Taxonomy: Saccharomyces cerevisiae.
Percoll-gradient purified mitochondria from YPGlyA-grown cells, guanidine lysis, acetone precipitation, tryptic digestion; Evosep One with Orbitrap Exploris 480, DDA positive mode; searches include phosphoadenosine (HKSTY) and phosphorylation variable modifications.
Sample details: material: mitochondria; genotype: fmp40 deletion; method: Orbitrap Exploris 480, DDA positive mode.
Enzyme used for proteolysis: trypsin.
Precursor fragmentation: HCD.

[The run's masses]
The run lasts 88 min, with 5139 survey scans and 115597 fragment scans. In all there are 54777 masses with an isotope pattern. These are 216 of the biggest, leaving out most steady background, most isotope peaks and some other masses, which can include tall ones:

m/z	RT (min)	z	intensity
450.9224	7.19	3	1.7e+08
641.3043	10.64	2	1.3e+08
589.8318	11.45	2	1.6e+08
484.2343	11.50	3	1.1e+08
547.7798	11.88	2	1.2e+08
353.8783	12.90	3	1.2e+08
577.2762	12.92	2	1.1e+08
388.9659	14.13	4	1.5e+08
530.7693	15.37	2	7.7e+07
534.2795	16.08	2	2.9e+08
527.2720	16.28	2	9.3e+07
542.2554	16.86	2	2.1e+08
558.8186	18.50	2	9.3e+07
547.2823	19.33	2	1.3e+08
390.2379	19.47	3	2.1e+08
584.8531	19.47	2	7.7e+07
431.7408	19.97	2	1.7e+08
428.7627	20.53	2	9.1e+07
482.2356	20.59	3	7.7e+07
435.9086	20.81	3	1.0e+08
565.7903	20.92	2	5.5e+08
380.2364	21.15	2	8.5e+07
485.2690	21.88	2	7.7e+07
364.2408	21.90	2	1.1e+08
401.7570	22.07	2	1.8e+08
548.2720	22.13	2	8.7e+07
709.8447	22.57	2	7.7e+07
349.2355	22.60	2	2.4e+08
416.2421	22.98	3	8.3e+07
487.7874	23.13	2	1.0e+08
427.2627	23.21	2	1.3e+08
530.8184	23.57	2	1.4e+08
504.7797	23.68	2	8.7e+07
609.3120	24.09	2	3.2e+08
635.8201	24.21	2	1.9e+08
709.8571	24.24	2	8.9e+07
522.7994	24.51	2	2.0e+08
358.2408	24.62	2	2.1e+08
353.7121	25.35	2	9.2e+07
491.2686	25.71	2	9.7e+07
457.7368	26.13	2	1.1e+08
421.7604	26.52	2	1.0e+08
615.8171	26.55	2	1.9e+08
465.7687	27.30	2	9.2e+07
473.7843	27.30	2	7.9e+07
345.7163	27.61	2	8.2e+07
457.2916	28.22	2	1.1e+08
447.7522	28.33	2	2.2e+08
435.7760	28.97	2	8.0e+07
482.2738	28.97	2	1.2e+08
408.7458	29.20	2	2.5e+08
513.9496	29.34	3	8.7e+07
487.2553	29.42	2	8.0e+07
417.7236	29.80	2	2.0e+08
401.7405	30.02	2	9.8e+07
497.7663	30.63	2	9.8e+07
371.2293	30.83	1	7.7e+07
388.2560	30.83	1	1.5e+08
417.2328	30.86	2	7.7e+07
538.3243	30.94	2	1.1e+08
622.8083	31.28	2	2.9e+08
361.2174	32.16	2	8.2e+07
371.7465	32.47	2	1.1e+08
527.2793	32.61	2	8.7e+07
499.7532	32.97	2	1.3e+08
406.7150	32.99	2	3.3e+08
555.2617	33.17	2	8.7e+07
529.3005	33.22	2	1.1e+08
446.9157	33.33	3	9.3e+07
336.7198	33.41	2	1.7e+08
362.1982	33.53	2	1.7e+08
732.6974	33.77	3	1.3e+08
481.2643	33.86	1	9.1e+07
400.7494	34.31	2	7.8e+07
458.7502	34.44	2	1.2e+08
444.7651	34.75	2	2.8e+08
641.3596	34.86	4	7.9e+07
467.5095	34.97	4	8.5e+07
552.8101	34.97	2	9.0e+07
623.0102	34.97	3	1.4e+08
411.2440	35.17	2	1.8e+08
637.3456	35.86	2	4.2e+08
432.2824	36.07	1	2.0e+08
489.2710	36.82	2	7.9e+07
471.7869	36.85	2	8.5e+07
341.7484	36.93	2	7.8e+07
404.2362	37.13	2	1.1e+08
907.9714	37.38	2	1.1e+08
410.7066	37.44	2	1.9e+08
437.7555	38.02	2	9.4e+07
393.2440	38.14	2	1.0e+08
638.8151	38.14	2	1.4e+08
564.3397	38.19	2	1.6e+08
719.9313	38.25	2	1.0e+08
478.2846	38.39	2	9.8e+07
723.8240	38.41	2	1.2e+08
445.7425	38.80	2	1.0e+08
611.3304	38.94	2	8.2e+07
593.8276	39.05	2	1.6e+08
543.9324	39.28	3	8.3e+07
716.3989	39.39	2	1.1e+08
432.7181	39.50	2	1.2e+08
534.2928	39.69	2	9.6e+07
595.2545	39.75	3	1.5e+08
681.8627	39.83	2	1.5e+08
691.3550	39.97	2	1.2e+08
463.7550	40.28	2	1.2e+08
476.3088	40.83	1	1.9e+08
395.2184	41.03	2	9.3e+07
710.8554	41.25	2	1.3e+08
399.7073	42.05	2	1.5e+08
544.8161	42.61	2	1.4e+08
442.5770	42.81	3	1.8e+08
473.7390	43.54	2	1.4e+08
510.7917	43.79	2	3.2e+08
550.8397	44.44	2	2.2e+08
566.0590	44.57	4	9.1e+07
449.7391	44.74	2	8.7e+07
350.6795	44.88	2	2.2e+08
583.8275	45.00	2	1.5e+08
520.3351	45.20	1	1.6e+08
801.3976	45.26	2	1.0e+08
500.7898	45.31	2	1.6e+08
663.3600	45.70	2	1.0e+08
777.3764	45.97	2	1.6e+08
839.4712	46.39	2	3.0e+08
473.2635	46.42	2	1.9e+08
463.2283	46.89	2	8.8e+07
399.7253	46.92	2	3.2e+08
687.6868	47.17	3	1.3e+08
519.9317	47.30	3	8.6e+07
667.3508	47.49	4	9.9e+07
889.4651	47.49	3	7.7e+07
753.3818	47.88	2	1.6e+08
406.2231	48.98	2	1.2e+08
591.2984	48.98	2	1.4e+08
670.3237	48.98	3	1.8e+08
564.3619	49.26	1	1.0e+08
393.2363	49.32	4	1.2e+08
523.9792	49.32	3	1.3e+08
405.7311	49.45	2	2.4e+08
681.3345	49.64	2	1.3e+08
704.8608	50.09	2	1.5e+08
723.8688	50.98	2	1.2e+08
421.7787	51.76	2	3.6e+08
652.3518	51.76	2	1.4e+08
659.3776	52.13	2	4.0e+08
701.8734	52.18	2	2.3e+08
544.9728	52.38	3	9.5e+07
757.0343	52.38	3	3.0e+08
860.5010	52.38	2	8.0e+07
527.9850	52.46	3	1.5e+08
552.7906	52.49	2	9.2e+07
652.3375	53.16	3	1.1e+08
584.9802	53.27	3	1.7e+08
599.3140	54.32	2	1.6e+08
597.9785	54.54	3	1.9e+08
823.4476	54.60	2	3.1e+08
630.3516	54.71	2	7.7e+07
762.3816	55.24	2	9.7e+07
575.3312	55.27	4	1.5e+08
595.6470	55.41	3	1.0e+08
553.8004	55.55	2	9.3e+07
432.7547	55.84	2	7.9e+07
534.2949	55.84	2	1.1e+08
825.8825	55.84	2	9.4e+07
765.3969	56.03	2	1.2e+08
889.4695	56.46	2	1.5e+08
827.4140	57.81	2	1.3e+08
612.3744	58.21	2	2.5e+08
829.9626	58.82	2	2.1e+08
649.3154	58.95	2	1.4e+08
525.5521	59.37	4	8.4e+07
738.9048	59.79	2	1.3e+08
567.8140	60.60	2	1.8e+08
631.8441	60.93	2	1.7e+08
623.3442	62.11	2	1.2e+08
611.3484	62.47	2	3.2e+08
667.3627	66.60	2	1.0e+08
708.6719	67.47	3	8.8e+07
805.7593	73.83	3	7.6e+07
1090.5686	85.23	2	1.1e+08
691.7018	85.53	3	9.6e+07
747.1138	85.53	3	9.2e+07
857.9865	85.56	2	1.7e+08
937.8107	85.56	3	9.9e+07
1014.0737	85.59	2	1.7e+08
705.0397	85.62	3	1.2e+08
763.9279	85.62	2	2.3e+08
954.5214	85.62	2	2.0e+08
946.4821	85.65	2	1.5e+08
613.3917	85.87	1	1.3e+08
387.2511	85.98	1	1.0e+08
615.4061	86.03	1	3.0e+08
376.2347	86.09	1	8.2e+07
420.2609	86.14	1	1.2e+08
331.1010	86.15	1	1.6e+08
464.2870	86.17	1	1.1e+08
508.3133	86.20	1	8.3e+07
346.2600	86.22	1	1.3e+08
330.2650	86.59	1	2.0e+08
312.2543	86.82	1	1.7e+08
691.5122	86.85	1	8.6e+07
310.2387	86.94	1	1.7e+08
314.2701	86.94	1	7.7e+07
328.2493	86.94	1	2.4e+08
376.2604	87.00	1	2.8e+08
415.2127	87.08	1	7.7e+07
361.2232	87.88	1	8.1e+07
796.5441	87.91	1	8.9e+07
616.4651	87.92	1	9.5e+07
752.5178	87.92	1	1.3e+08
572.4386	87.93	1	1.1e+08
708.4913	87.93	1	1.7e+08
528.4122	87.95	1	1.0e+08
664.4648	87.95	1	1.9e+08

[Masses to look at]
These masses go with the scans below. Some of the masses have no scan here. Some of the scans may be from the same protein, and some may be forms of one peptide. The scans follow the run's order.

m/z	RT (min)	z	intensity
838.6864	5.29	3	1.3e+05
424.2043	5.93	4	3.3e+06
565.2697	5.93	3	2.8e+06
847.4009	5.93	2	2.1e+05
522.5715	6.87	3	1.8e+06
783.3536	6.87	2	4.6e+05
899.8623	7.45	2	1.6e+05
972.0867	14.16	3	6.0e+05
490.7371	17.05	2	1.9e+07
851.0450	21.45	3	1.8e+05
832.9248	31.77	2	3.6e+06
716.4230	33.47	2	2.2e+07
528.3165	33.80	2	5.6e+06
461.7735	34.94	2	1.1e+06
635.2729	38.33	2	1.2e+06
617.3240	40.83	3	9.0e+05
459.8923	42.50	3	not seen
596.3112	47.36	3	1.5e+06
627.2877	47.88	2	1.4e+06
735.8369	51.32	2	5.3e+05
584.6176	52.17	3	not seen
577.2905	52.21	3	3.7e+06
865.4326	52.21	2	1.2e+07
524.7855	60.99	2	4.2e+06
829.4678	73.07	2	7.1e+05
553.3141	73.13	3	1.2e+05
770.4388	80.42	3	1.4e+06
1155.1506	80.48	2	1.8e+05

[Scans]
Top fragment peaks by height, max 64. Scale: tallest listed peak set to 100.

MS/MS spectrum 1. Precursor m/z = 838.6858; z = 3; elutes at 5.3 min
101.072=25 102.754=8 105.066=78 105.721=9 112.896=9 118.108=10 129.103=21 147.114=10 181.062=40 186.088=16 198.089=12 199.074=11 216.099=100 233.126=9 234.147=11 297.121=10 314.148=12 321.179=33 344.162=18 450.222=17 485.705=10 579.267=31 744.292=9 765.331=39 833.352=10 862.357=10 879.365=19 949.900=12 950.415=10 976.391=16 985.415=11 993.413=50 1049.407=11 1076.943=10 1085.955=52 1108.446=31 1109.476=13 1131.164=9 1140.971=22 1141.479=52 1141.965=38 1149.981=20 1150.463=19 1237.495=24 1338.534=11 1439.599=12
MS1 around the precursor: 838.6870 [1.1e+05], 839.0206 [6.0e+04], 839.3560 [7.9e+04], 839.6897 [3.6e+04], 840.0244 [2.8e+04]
Assigned peaks: immonium Q 101.072 | y1-H2O 129.103 | y1 147.114 | QG internal 186.088 | b2-H2O 198.089 | b2-NH3 199.074 | b2 216.099 | y2 234.147 | QQG internal 314.148 | y3 321.179 | b3 344.162 | y4 450.222 | y5 579.267 | y7 765.331 | y8-NH3 862.357 | y8 879.365 | y17 2+ 949.900 | y9-NH3 976.391 | y9 993.413 | y20-H2O 2+ 1076.943 | y20 2+ 1085.955 | y10 1108.446 | b21 2+ 1140.971 | y21-NH3 2+ 1141.479 | y21 2+ 1149.981 | y11 1237.495 | y12 1338.534 | y13 1439.599
Proposed peptide: SQQGQSDDKTTTEDNNGEEESSK - firm, 99%
Source protein: Mitochondrial intermembrane space import and assembly protein 40 (MIA40, P36046)

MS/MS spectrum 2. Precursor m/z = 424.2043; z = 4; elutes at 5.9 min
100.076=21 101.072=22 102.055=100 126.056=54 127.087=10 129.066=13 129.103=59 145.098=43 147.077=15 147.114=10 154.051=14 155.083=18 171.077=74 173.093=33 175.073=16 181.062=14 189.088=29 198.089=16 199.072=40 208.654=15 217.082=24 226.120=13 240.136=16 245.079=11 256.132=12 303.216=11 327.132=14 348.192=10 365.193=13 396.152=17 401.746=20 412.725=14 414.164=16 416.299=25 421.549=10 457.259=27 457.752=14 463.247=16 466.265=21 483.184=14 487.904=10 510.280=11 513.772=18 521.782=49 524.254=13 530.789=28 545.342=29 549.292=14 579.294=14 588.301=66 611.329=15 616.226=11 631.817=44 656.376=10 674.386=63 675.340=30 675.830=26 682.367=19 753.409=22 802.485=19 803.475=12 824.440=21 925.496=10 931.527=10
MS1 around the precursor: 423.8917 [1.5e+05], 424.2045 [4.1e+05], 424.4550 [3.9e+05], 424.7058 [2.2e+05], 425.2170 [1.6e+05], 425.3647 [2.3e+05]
Assigned peaks: a1 101.072 | immonium E 102.055 | y1-H2O 129.103 | SS-CO internal 147.077 | y1 147.114 | SS internal 175.073 | SE-CO internal 189.088 | b2-H2O 198.089 | b2-NH3 199.072 | y3 2+ 208.654 | SE internal 217.082 | DE internal 245.079 | y2 303.216 | b3-H2O 327.132 | y6 2+ 401.746 | b4-H2O 414.164 | y3 416.299 | y10 3+ 421.549 | y7-H2O 2+ 457.259 | y7-NH3 2+ 457.752 | y7 2+ 466.265 | y8-H2O 2+ 521.782 | y8 2+ 530.789 | y4 545.342 | y9-H2O 2+ 579.294 | y9 2+ 588.301 | b6-H2O 616.226 | y10 2+ 631.817 | y5-H2O 656.376 | y5 674.386 | y11 2+ 675.340 | y6 802.485 | y7 931.527
Proposed peptide: QSESSDEEKEELRK - firm, 99%
Source protein: Mitochondrial intermembrane space import and assembly protein 40 (MIA40, P36046)

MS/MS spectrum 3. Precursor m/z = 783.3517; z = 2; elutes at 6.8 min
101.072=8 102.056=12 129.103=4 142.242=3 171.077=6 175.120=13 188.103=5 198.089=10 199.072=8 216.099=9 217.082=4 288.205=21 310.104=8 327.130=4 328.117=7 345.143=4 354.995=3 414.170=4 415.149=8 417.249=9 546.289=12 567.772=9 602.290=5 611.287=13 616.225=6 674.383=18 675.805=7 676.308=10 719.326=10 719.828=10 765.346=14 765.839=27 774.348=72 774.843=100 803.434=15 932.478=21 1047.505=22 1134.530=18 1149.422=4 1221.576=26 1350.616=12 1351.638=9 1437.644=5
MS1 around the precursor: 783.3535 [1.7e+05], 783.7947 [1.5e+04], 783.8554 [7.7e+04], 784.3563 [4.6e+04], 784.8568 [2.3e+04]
Compared with scan 2, this peptide measures about 128.10 Da lighter. Moved by the same mass: that scan's y2 to 175.120 (y1 here), y3 to 288.205 (y2 here), y4 to 417.249 (y3 here), y5 to 546.289 (y4 here), y6 to 674.383 (y5 here).
Assigned peaks: a1 101.072 | immonium E 102.056 | y1 175.120 | a2 188.103 | b2-H2O 198.089 | b2-NH3 199.072 | b2 216.099 | SE internal 217.082 | y2 288.205 | b3-H2O 327.130 | b3-NH3 328.117 | b3 345.143 | b4-H2O 414.170 | b4-NH3 415.149 | y3 417.249 | y4 546.289 | y9 2+ 567.772 | y10-H2O 2+ 602.290 | y10 2+ 611.287 | b6-H2O 616.225 | y5 674.383 | y11 2+ 675.805 | y11 2+ isotope 676.308 | y12 2+ 719.326 | y12 2+ isotope 719.828 | parent-H2O 2+ 774.348 | parent-NH3 2+ 774.843 | y6 803.434 | y7 932.478 | y8 1047.505 | y9 1134.530 | y10 1221.576 | y11 1350.616 | y12 1437.644
Proposed peptide: QSESSDEEKEELR - firm, 99%
Source protein: Mitochondrial intermembrane space import and assembly protein 40 (MIA40, P36046)

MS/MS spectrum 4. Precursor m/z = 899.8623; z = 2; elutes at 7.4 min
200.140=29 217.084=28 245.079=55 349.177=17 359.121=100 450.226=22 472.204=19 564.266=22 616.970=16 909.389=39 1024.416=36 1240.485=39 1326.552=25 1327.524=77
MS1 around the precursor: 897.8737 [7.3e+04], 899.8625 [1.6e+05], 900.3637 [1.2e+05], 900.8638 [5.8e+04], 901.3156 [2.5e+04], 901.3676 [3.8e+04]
Assigned peaks: a2 217.084 | b2 245.079 | y3 349.177 | b3 359.121 | y4 450.226 | b4 472.204 | y5 564.266 | y8 909.389 | y9 1024.416 | y11 1240.485 | y12 1327.524
Proposed peptide: DENISSEN[Deamidated]SEENTSDK - firm, 98%
Source protein: Mitochondrial intermembrane space import and assembly protein 40 (MIA40, P36046)

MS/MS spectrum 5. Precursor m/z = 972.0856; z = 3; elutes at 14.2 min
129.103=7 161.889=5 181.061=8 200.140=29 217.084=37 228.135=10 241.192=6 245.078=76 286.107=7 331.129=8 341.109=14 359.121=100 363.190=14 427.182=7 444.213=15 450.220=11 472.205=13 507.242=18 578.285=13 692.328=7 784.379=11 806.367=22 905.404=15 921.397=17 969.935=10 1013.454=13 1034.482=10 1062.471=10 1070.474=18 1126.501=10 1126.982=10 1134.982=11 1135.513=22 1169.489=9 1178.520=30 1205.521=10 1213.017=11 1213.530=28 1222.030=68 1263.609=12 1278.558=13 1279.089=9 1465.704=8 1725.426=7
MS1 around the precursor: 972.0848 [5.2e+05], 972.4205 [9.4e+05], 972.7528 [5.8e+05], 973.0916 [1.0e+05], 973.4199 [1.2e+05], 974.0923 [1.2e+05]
Against scan 4, the neutral mass is about 1115.52 Da heavier. The peaks in common include scan 4's b2, b3 and b4.
Assigned peaks: y1-H2O 129.103 | NI-CO internal 200.140 | a2 217.084 | NI internal 228.135 | b2 245.078 | a3 331.129 | b3-H2O 341.109 | b3 359.121 | y3 363.190 | a4 444.213 | y4 450.220 | b4 472.205 | y5 507.242 | y6 578.285 | y7 692.328 | y8 806.367 | y17 2+ 905.404 | y9 921.397 | y18 2+ 969.935 | y19 2+ 1013.454 | y10 1034.482 | y20 2+ 1070.474 | y21 2+ 1134.982 | y11 1135.513 | y22-H2O 2+ 1169.489 | y22 2+ 1178.520 | y23-H2O 2+ 1213.017 | y23-NH3 2+ 1213.530 | y23 2+ 1222.030 | y12 1263.609 | y24 2+ 1278.558 | y14 1465.704
Proposed peptide: DENISSENSEENTSDKTLDNNAGSSEK - firm, 99%
Source protein: Mitochondrial intermembrane space import and assembly protein 40 (MIA40, P36046)

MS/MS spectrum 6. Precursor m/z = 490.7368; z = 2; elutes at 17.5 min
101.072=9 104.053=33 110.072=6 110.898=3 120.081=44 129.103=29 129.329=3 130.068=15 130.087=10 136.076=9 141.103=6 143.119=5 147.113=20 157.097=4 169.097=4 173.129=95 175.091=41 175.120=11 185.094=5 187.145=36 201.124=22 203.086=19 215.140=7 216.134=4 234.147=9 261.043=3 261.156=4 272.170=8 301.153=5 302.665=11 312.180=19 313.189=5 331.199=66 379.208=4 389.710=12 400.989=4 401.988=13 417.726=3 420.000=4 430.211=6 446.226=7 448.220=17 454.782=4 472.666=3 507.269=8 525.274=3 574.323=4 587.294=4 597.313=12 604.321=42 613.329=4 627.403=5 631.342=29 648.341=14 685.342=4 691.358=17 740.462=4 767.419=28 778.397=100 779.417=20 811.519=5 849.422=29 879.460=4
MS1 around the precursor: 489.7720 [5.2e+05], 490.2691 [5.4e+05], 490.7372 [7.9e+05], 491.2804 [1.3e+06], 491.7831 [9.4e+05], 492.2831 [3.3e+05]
Assigned peaks: immonium Q 101.072 | immonium M 104.053 | immonium F 120.081 | a2 175.091 | y1 175.120 | b2 203.086 | y5 2+ 302.665 | y3 379.208 | PQFG internal 430.211 | y4 507.269 | y5-NH3 587.294 | y5 604.321 | y6 691.358 | y7 778.397 | y8 849.422
Proposed peptide: MASSPQFGR - firm, 99%
Source protein: Mitochondrial intermembrane space import and assembly protein 40 (MIA40, P36046)

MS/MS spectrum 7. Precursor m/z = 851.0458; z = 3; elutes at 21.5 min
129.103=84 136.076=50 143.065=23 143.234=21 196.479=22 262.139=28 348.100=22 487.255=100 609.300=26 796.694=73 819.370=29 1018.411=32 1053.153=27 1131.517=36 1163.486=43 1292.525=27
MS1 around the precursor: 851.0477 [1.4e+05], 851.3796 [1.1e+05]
Assigned peaks: y1-H2O 129.103 | immonium Y 136.076 | y2 262.139 | y4 487.255 | y20 3+ 796.694 | b8 1018.411 | b9 1131.517 | y10 1163.486 | y11 1292.525
Proposed peptide: YPEHYAEQLKETSDDEEPQDK - good, 90%
Source protein: Mitochondrial intermembrane space import and assembly protein 40 (MIA40, P36046)

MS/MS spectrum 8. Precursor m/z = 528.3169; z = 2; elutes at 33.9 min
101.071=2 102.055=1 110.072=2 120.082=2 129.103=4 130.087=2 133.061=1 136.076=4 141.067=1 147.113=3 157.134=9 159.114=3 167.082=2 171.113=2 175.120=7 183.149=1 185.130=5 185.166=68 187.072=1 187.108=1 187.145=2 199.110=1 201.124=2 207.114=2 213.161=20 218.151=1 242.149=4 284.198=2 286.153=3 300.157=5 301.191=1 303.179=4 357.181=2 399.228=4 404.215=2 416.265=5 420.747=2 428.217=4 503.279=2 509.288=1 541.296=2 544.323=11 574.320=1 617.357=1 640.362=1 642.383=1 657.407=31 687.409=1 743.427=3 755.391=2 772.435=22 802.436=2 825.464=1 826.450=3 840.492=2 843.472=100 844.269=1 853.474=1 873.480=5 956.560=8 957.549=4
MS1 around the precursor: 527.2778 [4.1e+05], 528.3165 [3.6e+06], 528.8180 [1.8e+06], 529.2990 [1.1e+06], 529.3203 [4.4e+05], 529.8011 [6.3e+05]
Assigned peaks: immonium Q 101.071 | IA-CO internal 157.134 | y1 175.120 | IA internal 185.130 | a2 185.166 | AD internal 187.072 | b2 213.161 | IQ internal 242.149 | b3 284.198 | y2-NH3 286.153 | IAD internal 300.157 | y2 303.179 | DIQ internal 357.181 | b4 399.228 | y3 416.265 | ADIQ internal 428.217 | y4 544.323 | y5 657.407 | y6 772.435 | y7-H2O 825.464 | y7-NH3 826.450 | y7 843.472 | y8 956.560
Proposed peptide: VIADIQIQR - firm, 99%
Source protein: Serine--tRNA ligase, mitochondrial (DIA4, P38705)

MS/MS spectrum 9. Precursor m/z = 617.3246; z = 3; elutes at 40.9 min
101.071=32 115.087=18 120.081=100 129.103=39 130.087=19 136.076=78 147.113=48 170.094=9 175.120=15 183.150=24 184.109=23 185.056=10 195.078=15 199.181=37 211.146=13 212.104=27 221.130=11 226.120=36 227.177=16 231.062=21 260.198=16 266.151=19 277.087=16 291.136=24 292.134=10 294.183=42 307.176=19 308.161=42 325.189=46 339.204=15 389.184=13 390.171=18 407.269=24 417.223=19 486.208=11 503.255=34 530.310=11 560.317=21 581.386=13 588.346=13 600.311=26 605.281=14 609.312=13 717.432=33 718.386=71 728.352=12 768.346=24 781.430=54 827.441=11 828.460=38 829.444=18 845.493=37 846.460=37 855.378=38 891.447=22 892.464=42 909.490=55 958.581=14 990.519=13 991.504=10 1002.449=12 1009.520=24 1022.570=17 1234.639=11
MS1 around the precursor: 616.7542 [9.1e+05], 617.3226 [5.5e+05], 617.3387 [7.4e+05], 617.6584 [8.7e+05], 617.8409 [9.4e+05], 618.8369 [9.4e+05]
Assigned peaks: immonium Q 101.071 | immonium Y 136.076 | y1 175.120 | a2 199.181 | b2 227.177 | IPQ internal 339.204 | PQY internal 389.184 | IEM[Oxidation] internal 390.171 | y3 417.223 | b4 503.255 | y4 530.310 | y5-NH3 600.311 | y10-NH3 2+ 609.312 | y6 718.386 | y7 846.460 | y8-H2O 991.504 | y8 1009.520 | y10 1234.639
Proposed peptide: IIEM[Oxidation]IPQYQTSIQNR - firm, 99%
Source protein: Serine--tRNA ligase, mitochondrial (DIA4, P38705)
Apparently also in the isolation window: NPIQGM[Oxidation]AVIFK (2+), giving y1 147.113 | b2 212.104 | y2 294.183 | b3 325.189 | y3 407.269 | y7 781.430 | y8 909.490

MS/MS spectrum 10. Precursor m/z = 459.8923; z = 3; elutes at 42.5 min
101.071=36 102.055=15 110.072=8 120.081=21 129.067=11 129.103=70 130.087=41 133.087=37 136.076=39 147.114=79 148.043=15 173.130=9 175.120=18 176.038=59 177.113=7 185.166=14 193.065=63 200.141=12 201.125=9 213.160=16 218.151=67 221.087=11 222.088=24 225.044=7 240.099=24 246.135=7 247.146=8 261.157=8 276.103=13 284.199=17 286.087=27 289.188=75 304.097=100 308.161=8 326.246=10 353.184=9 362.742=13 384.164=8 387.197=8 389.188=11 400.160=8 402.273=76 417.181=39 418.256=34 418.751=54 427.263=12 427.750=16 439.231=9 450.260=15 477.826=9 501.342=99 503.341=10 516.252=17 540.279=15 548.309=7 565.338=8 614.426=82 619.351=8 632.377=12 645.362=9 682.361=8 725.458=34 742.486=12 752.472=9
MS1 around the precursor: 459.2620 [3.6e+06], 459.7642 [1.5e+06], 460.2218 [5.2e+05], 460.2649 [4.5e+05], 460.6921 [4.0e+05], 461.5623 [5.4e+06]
Assigned peaks: no assignments
Proposed peptide: no peptide assigned

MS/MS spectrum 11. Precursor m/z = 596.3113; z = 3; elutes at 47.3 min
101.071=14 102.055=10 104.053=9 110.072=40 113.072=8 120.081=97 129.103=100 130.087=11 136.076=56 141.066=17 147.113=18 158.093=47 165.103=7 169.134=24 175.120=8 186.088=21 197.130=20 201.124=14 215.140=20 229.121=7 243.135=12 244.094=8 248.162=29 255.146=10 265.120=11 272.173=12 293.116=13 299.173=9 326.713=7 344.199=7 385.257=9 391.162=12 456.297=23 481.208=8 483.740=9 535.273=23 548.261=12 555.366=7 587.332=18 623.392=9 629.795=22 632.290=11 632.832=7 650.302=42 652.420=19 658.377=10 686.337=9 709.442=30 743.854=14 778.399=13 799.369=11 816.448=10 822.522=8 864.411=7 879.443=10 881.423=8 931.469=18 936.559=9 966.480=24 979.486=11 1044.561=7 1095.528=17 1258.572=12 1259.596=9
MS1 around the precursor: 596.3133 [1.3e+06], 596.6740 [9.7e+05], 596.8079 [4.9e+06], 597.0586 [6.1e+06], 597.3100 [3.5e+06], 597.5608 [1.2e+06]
Assigned peaks: immonium E 102.055 | immonium M 104.053 | immonium H 110.072 | immonium Y 136.076 | y1-NH3 158.093 | y1 175.120 | a2 215.140 | b2 243.135 | y2-NH3 255.146 | y2 272.173 | y3 385.257 | y4 456.297 | y5 587.332 | y12-H2O 2+ 632.832 | y6 658.377 | y8 816.448 | y9 931.469 | y10 1044.561
Proposed peptide: LEYVHTLN[Deamidated]GTAMAIPR - firm, 99%
Source protein: Serine--tRNA ligase, mitochondrial (DIA4, P38705)

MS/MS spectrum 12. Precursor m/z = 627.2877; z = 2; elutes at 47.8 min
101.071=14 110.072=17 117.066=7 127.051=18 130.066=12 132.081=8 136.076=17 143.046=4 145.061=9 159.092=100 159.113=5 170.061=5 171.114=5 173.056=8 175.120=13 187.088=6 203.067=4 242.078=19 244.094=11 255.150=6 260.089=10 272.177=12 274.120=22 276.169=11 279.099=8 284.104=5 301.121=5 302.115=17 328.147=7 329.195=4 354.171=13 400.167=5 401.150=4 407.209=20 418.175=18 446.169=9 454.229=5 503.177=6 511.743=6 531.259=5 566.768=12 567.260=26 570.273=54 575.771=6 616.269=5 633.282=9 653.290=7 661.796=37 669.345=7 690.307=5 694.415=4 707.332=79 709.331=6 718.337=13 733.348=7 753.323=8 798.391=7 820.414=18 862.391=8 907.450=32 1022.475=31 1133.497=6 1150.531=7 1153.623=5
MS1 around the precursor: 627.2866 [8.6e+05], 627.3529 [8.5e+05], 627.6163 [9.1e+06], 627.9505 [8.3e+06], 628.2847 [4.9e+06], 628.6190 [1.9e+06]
Assigned peaks: immonium Y 136.076 | immonium W 159.092 | y1 175.120 | b2 279.099 | y3 329.195 | y6 733.348 | y7-CH4SO 798.391 | y7 862.391
Proposed peptide: YDIEAWM[Oxidation]PGR - firm, 99%
Source protein: Serine--tRNA ligase, mitochondrial (DIA4, P38705)

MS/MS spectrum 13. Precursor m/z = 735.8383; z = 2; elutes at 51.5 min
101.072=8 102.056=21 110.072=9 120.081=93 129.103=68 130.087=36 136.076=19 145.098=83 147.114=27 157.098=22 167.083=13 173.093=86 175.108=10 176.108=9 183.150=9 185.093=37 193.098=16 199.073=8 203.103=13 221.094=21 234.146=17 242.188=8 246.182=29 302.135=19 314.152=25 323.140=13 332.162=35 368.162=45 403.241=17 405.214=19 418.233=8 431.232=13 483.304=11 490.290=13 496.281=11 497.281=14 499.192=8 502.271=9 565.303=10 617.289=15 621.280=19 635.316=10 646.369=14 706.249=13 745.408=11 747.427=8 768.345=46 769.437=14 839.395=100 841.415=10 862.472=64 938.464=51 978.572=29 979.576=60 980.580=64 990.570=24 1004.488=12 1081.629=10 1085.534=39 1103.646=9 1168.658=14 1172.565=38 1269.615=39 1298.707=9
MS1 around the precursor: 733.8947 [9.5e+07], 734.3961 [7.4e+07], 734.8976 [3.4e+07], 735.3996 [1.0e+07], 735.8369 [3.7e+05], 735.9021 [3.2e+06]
Assigned peaks: immonium E 102.056 | immonium F 120.081 | y1-H2O 129.103 | y1-NH3 130.087 | immonium Y 136.076 | y1 147.114 | y7 841.415 | y8 1004.488
Proposed peptide: FTAM[Oxidation]YYAMLSEK - good, 90%
Source protein: Glutathione reductase (GLR1, P41921)

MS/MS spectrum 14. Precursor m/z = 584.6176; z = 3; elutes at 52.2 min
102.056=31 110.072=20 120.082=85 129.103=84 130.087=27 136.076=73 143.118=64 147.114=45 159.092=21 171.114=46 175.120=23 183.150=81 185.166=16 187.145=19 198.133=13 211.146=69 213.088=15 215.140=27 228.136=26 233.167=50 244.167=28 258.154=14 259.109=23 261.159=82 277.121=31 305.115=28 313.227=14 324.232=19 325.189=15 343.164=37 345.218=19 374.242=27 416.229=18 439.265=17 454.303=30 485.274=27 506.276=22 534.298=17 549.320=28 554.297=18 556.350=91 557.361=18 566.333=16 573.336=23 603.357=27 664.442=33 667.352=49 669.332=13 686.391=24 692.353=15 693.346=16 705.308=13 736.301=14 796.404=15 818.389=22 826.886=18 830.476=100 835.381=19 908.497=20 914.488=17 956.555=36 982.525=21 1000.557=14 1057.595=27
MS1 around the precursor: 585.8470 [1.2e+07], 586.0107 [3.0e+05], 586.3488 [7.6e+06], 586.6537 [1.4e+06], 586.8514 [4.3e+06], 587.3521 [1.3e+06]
Assigned peaks: immonium E 102.056 | y1-H2O 129.103 | y1-NH3 130.087 | a2 143.118 | y1 147.114 | b2 171.114 | y2 261.159 | y12 2+ 669.332 | y6 705.308 | b7 736.301 | y7 818.389 | y15 2+ 826.886 | b8 835.381
Proposed peptide: VAEDGELVVLAEEDNK, carrying a sodium ion in place of a proton (+21.982 Da) at an undetermined site - good, 90%
Source protein: Mitochondrial intermembrane space import and assembly protein 40 (MIA40, P36046)

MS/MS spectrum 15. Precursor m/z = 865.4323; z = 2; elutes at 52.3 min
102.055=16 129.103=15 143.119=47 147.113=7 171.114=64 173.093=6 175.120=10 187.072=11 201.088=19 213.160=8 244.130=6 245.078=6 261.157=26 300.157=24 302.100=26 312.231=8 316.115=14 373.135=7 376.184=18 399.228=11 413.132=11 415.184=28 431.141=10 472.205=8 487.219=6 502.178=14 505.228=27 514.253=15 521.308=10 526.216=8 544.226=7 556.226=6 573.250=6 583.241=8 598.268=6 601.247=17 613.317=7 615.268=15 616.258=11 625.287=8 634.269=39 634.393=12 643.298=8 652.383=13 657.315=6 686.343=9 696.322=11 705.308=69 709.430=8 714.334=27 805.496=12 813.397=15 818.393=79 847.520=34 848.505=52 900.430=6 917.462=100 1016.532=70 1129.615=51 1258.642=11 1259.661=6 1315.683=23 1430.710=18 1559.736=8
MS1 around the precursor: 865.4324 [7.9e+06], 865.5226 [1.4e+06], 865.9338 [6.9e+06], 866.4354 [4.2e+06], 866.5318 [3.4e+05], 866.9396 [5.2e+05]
Relative to scan 14, this peptide measures about 21.98 Da lighter. Shared peaks include that scan's b2, y1, y2, y6 and y7. Moved by the same mass: that scan's b7 to 714.334, b8 to 813.397.
Assigned peaks: immonium E 102.055 | y1-H2O 129.103 | a2 143.119 | y1 147.113 | b2 171.114 | AE-CO internal 173.093 | GE internal 187.072 | AE internal 201.088 | LV internal 213.160 | y2-NH3 244.130 | ED internal 245.078 | y2 261.157 | b3 300.157 | EDG internal 302.100 | LVV internal 312.231 | AED internal 316.115 | AEDG internal 373.135 | y3 376.184 | GELV internal 399.228 | b4 415.184 | EDGE internal 431.141 | b5 472.205 | y4-H2O 487.219 | y4 505.228 | a6 573.250 | b6-H2O 583.241 | b6 601.247 | y5-H2O 616.258 | y5 634.269 | a7 686.343 | b7-H2O 696.322 | y6 705.308 | b7 714.334 | b8 813.397 | y7 818.393 | y8-NH3 900.430 | y8 917.462 | y9 1016.532 | y10 1129.615 | y12 1315.683 | y13 1430.710
Proposed peptide: VAEDGELVVLAEEDNK - firm, 99%
Source protein: Mitochondrial intermembrane space import and assembly protein 40 (MIA40, P36046)

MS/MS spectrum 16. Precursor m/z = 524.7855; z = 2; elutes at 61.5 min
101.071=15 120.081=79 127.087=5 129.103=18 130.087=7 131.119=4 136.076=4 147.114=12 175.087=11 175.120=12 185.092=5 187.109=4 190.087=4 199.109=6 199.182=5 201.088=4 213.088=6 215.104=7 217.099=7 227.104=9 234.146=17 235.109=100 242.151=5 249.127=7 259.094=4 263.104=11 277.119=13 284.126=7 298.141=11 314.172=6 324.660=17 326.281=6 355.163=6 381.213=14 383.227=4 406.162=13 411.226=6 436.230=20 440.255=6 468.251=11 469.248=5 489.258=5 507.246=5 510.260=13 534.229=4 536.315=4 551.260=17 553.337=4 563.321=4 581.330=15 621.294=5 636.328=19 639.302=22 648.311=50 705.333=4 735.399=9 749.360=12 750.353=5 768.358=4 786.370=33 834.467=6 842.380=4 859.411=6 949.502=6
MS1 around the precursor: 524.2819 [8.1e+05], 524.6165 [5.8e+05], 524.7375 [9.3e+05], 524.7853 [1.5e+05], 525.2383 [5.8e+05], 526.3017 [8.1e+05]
Assigned peaks: immonium F 120.081 | y1 175.120 | a2 187.109 | b2 215.104 | b3 314.172 | y4 489.258 | y5 636.328 | y6 735.399 | y7 834.467 | y8 949.502
Proposed peptide: VDVVFGWAR - firm, 99%
Source protein: Glutathione reductase (GLR1, P41921)
Apparently also in the isolation window: DFFEEFSK (2+), giving y1 147.114 | y2 234.146 | b2 263.104 | y3 381.213 | y4 510.260 | y5 639.302 | y6 786.370

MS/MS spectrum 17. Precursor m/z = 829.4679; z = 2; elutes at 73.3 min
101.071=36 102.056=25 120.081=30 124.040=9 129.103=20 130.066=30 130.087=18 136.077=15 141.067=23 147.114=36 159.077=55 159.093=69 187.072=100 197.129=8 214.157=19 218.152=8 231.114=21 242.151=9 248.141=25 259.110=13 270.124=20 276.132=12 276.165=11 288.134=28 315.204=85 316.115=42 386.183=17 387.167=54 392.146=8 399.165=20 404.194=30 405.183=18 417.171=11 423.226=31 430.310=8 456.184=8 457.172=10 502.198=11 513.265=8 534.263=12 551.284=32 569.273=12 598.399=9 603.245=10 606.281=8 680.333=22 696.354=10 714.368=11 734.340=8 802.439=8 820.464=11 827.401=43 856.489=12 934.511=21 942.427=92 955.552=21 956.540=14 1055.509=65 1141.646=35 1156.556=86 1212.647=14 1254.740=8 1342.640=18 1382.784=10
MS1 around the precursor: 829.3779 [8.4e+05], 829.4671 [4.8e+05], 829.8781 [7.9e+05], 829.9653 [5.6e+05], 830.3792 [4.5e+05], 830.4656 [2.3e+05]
Assigned peaks: a1 101.071 | immonium E 102.056 | immonium F 120.081 | y1-H2O 129.103 | y1-NH3 130.087 | y1 147.114 | y2 218.152 | a2 248.141 | b2-NH3 259.110 | b2 276.132 | y3 315.204 | b3-H2O 386.183 | b3-NH3 387.167 | b3 404.194 | y6 598.399 | b7 802.439 | parent-H2O 2+ 820.464 | y8 856.489 | y9 955.552 | y11 1141.646 | b11-H2O 1212.647 | y12 1254.740 | y13 1382.784
Proposed peptide: QFQISVVEELGIPAK - firm, 99%
Source protein: Serine--tRNA ligase, mitochondrial (DIA4, P38705)
Apparently also in the isolation window: GEEWTIDFEQFEK (2+), giving b2 187.072 | b3 316.115 | y3 423.226 | b4 502.198 | y4 551.284 | b5 603.245 | y5 680.333 | y6 827.401 | y7 942.427 | y8 1055.509 | y9 1156.556 | y10 1342.640

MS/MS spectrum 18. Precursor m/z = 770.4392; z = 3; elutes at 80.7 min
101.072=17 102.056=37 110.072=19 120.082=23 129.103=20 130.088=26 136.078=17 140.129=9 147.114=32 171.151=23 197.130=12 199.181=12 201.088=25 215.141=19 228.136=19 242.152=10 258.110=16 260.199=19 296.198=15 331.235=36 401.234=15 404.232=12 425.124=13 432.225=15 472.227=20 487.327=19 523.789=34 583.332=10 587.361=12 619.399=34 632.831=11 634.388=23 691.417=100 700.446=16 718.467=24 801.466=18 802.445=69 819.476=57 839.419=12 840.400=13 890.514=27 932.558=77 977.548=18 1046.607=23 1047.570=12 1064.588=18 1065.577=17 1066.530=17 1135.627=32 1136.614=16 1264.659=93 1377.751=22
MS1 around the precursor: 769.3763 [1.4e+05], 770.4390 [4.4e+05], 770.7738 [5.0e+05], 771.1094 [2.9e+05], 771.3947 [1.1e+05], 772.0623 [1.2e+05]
Assigned peaks: immonium Q 101.072 | immonium E 102.056 | immonium H 110.072 | immonium F 120.082 | y1-H2O 129.103 | y1-NH3 130.088 | y1 147.114 | a2 171.151 | AE internal 201.088 | GVA internal 228.136 | LQ internal 242.152 | y2 260.199 | y3 331.235 | y5 487.327 | b11-H2O 2+ 523.789 | b6 619.399 | b13 2+ 632.831 | y6 634.388 | y7 691.417 | b7-H2O 700.446 | b7 718.467 | y8-NH3 802.445 | y8 819.476 | b9 890.514 | y9 932.558 | b10 977.548 | y21-NH3 2+ 1047.570 | b11 1064.588 | b12 1135.627 | b13 1264.659 | b14 1377.751
Proposed peptide: VVGLHIVGDSSAEILQGFGVAIK - firm, 99%
Source protein: Glutathione reductase (GLR1, P41921)

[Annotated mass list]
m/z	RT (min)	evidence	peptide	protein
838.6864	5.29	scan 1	SQQGQSDDKTTTEDNNGEEESSK	MIA40
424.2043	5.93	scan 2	QSESSDEEKEELRK	MIA40
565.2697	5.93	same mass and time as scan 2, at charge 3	QSESSDEEKEELRK	MIA40
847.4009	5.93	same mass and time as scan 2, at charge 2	QSESSDEEKEELRK	MIA40
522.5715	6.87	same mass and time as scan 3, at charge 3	QSESSDEEKEELR	MIA40
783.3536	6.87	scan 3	QSESSDEEKEELR	MIA40
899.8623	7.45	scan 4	DENISSEN[Deamidated]SEENTSDK	MIA40
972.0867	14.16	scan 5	DENISSENSEENTSDKTLDNNAGSSEK	MIA40
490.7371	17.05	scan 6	MASSPQFGR	MIA40
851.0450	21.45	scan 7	YPEHYAEQLKETSDDEEPQDK	MIA40
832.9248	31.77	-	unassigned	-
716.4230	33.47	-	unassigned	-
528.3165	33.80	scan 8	VIADIQIQR	DIA4
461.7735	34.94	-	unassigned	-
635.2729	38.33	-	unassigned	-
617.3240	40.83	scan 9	IIEM[Oxidation]IPQYQTSIQNR	DIA4
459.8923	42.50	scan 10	unassigned	-
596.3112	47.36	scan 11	LEYVHTLN[Deamidated]GTAMAIPR	DIA4
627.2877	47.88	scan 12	YDIEAWM[Oxidation]PGR	DIA4
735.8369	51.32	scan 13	FTAM[Oxidation]YYAMLSEK	GLR1
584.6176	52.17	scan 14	VAEDGELVVLAEEDNK plus a sodium ion in place of a proton (+21.982 Da), site not determined	MIA40
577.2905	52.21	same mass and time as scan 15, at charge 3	VAEDGELVVLAEEDNK	MIA40
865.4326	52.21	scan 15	VAEDGELVVLAEEDNK	MIA40
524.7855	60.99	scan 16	VDVVFGWAR	GLR1
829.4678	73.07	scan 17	QFQISVVEELGIPAK	DIA4
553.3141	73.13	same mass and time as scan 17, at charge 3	QFQISVVEELGIPAK	DIA4
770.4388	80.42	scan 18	VVGLHIVGDSSAEILQGFGVAIK	GLR1
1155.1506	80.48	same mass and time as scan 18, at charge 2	VVGLHIVGDSSAEILQGFGVAIK	GLR1

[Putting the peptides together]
- Scans 1, 2, 3, 4, 5, 6, 7, 14 and 15: 8 peptides of Mitochondrial intermembrane space import and assembly protein 40 (MIA40, P36046). These scans cover residues 32-40, 135-150, 182-208, 219-241, 253-266 and 344-364 of its 403 residues.
- Scans 8, 9, 11, 12 and 17: 5 peptides of Serine--tRNA ligase, mitochondrial (DIA4, P38705). These scans cover residues 26-40, 68-76, 326-340, 357-366 and 398-413 of its 446 residues.
- Scans 13, 16 and 18: 3 peptides of Glutathione reductase (GLR1, P41921). These scans cover residues 132-140, 408-419 and 435-457 of its 483 residues.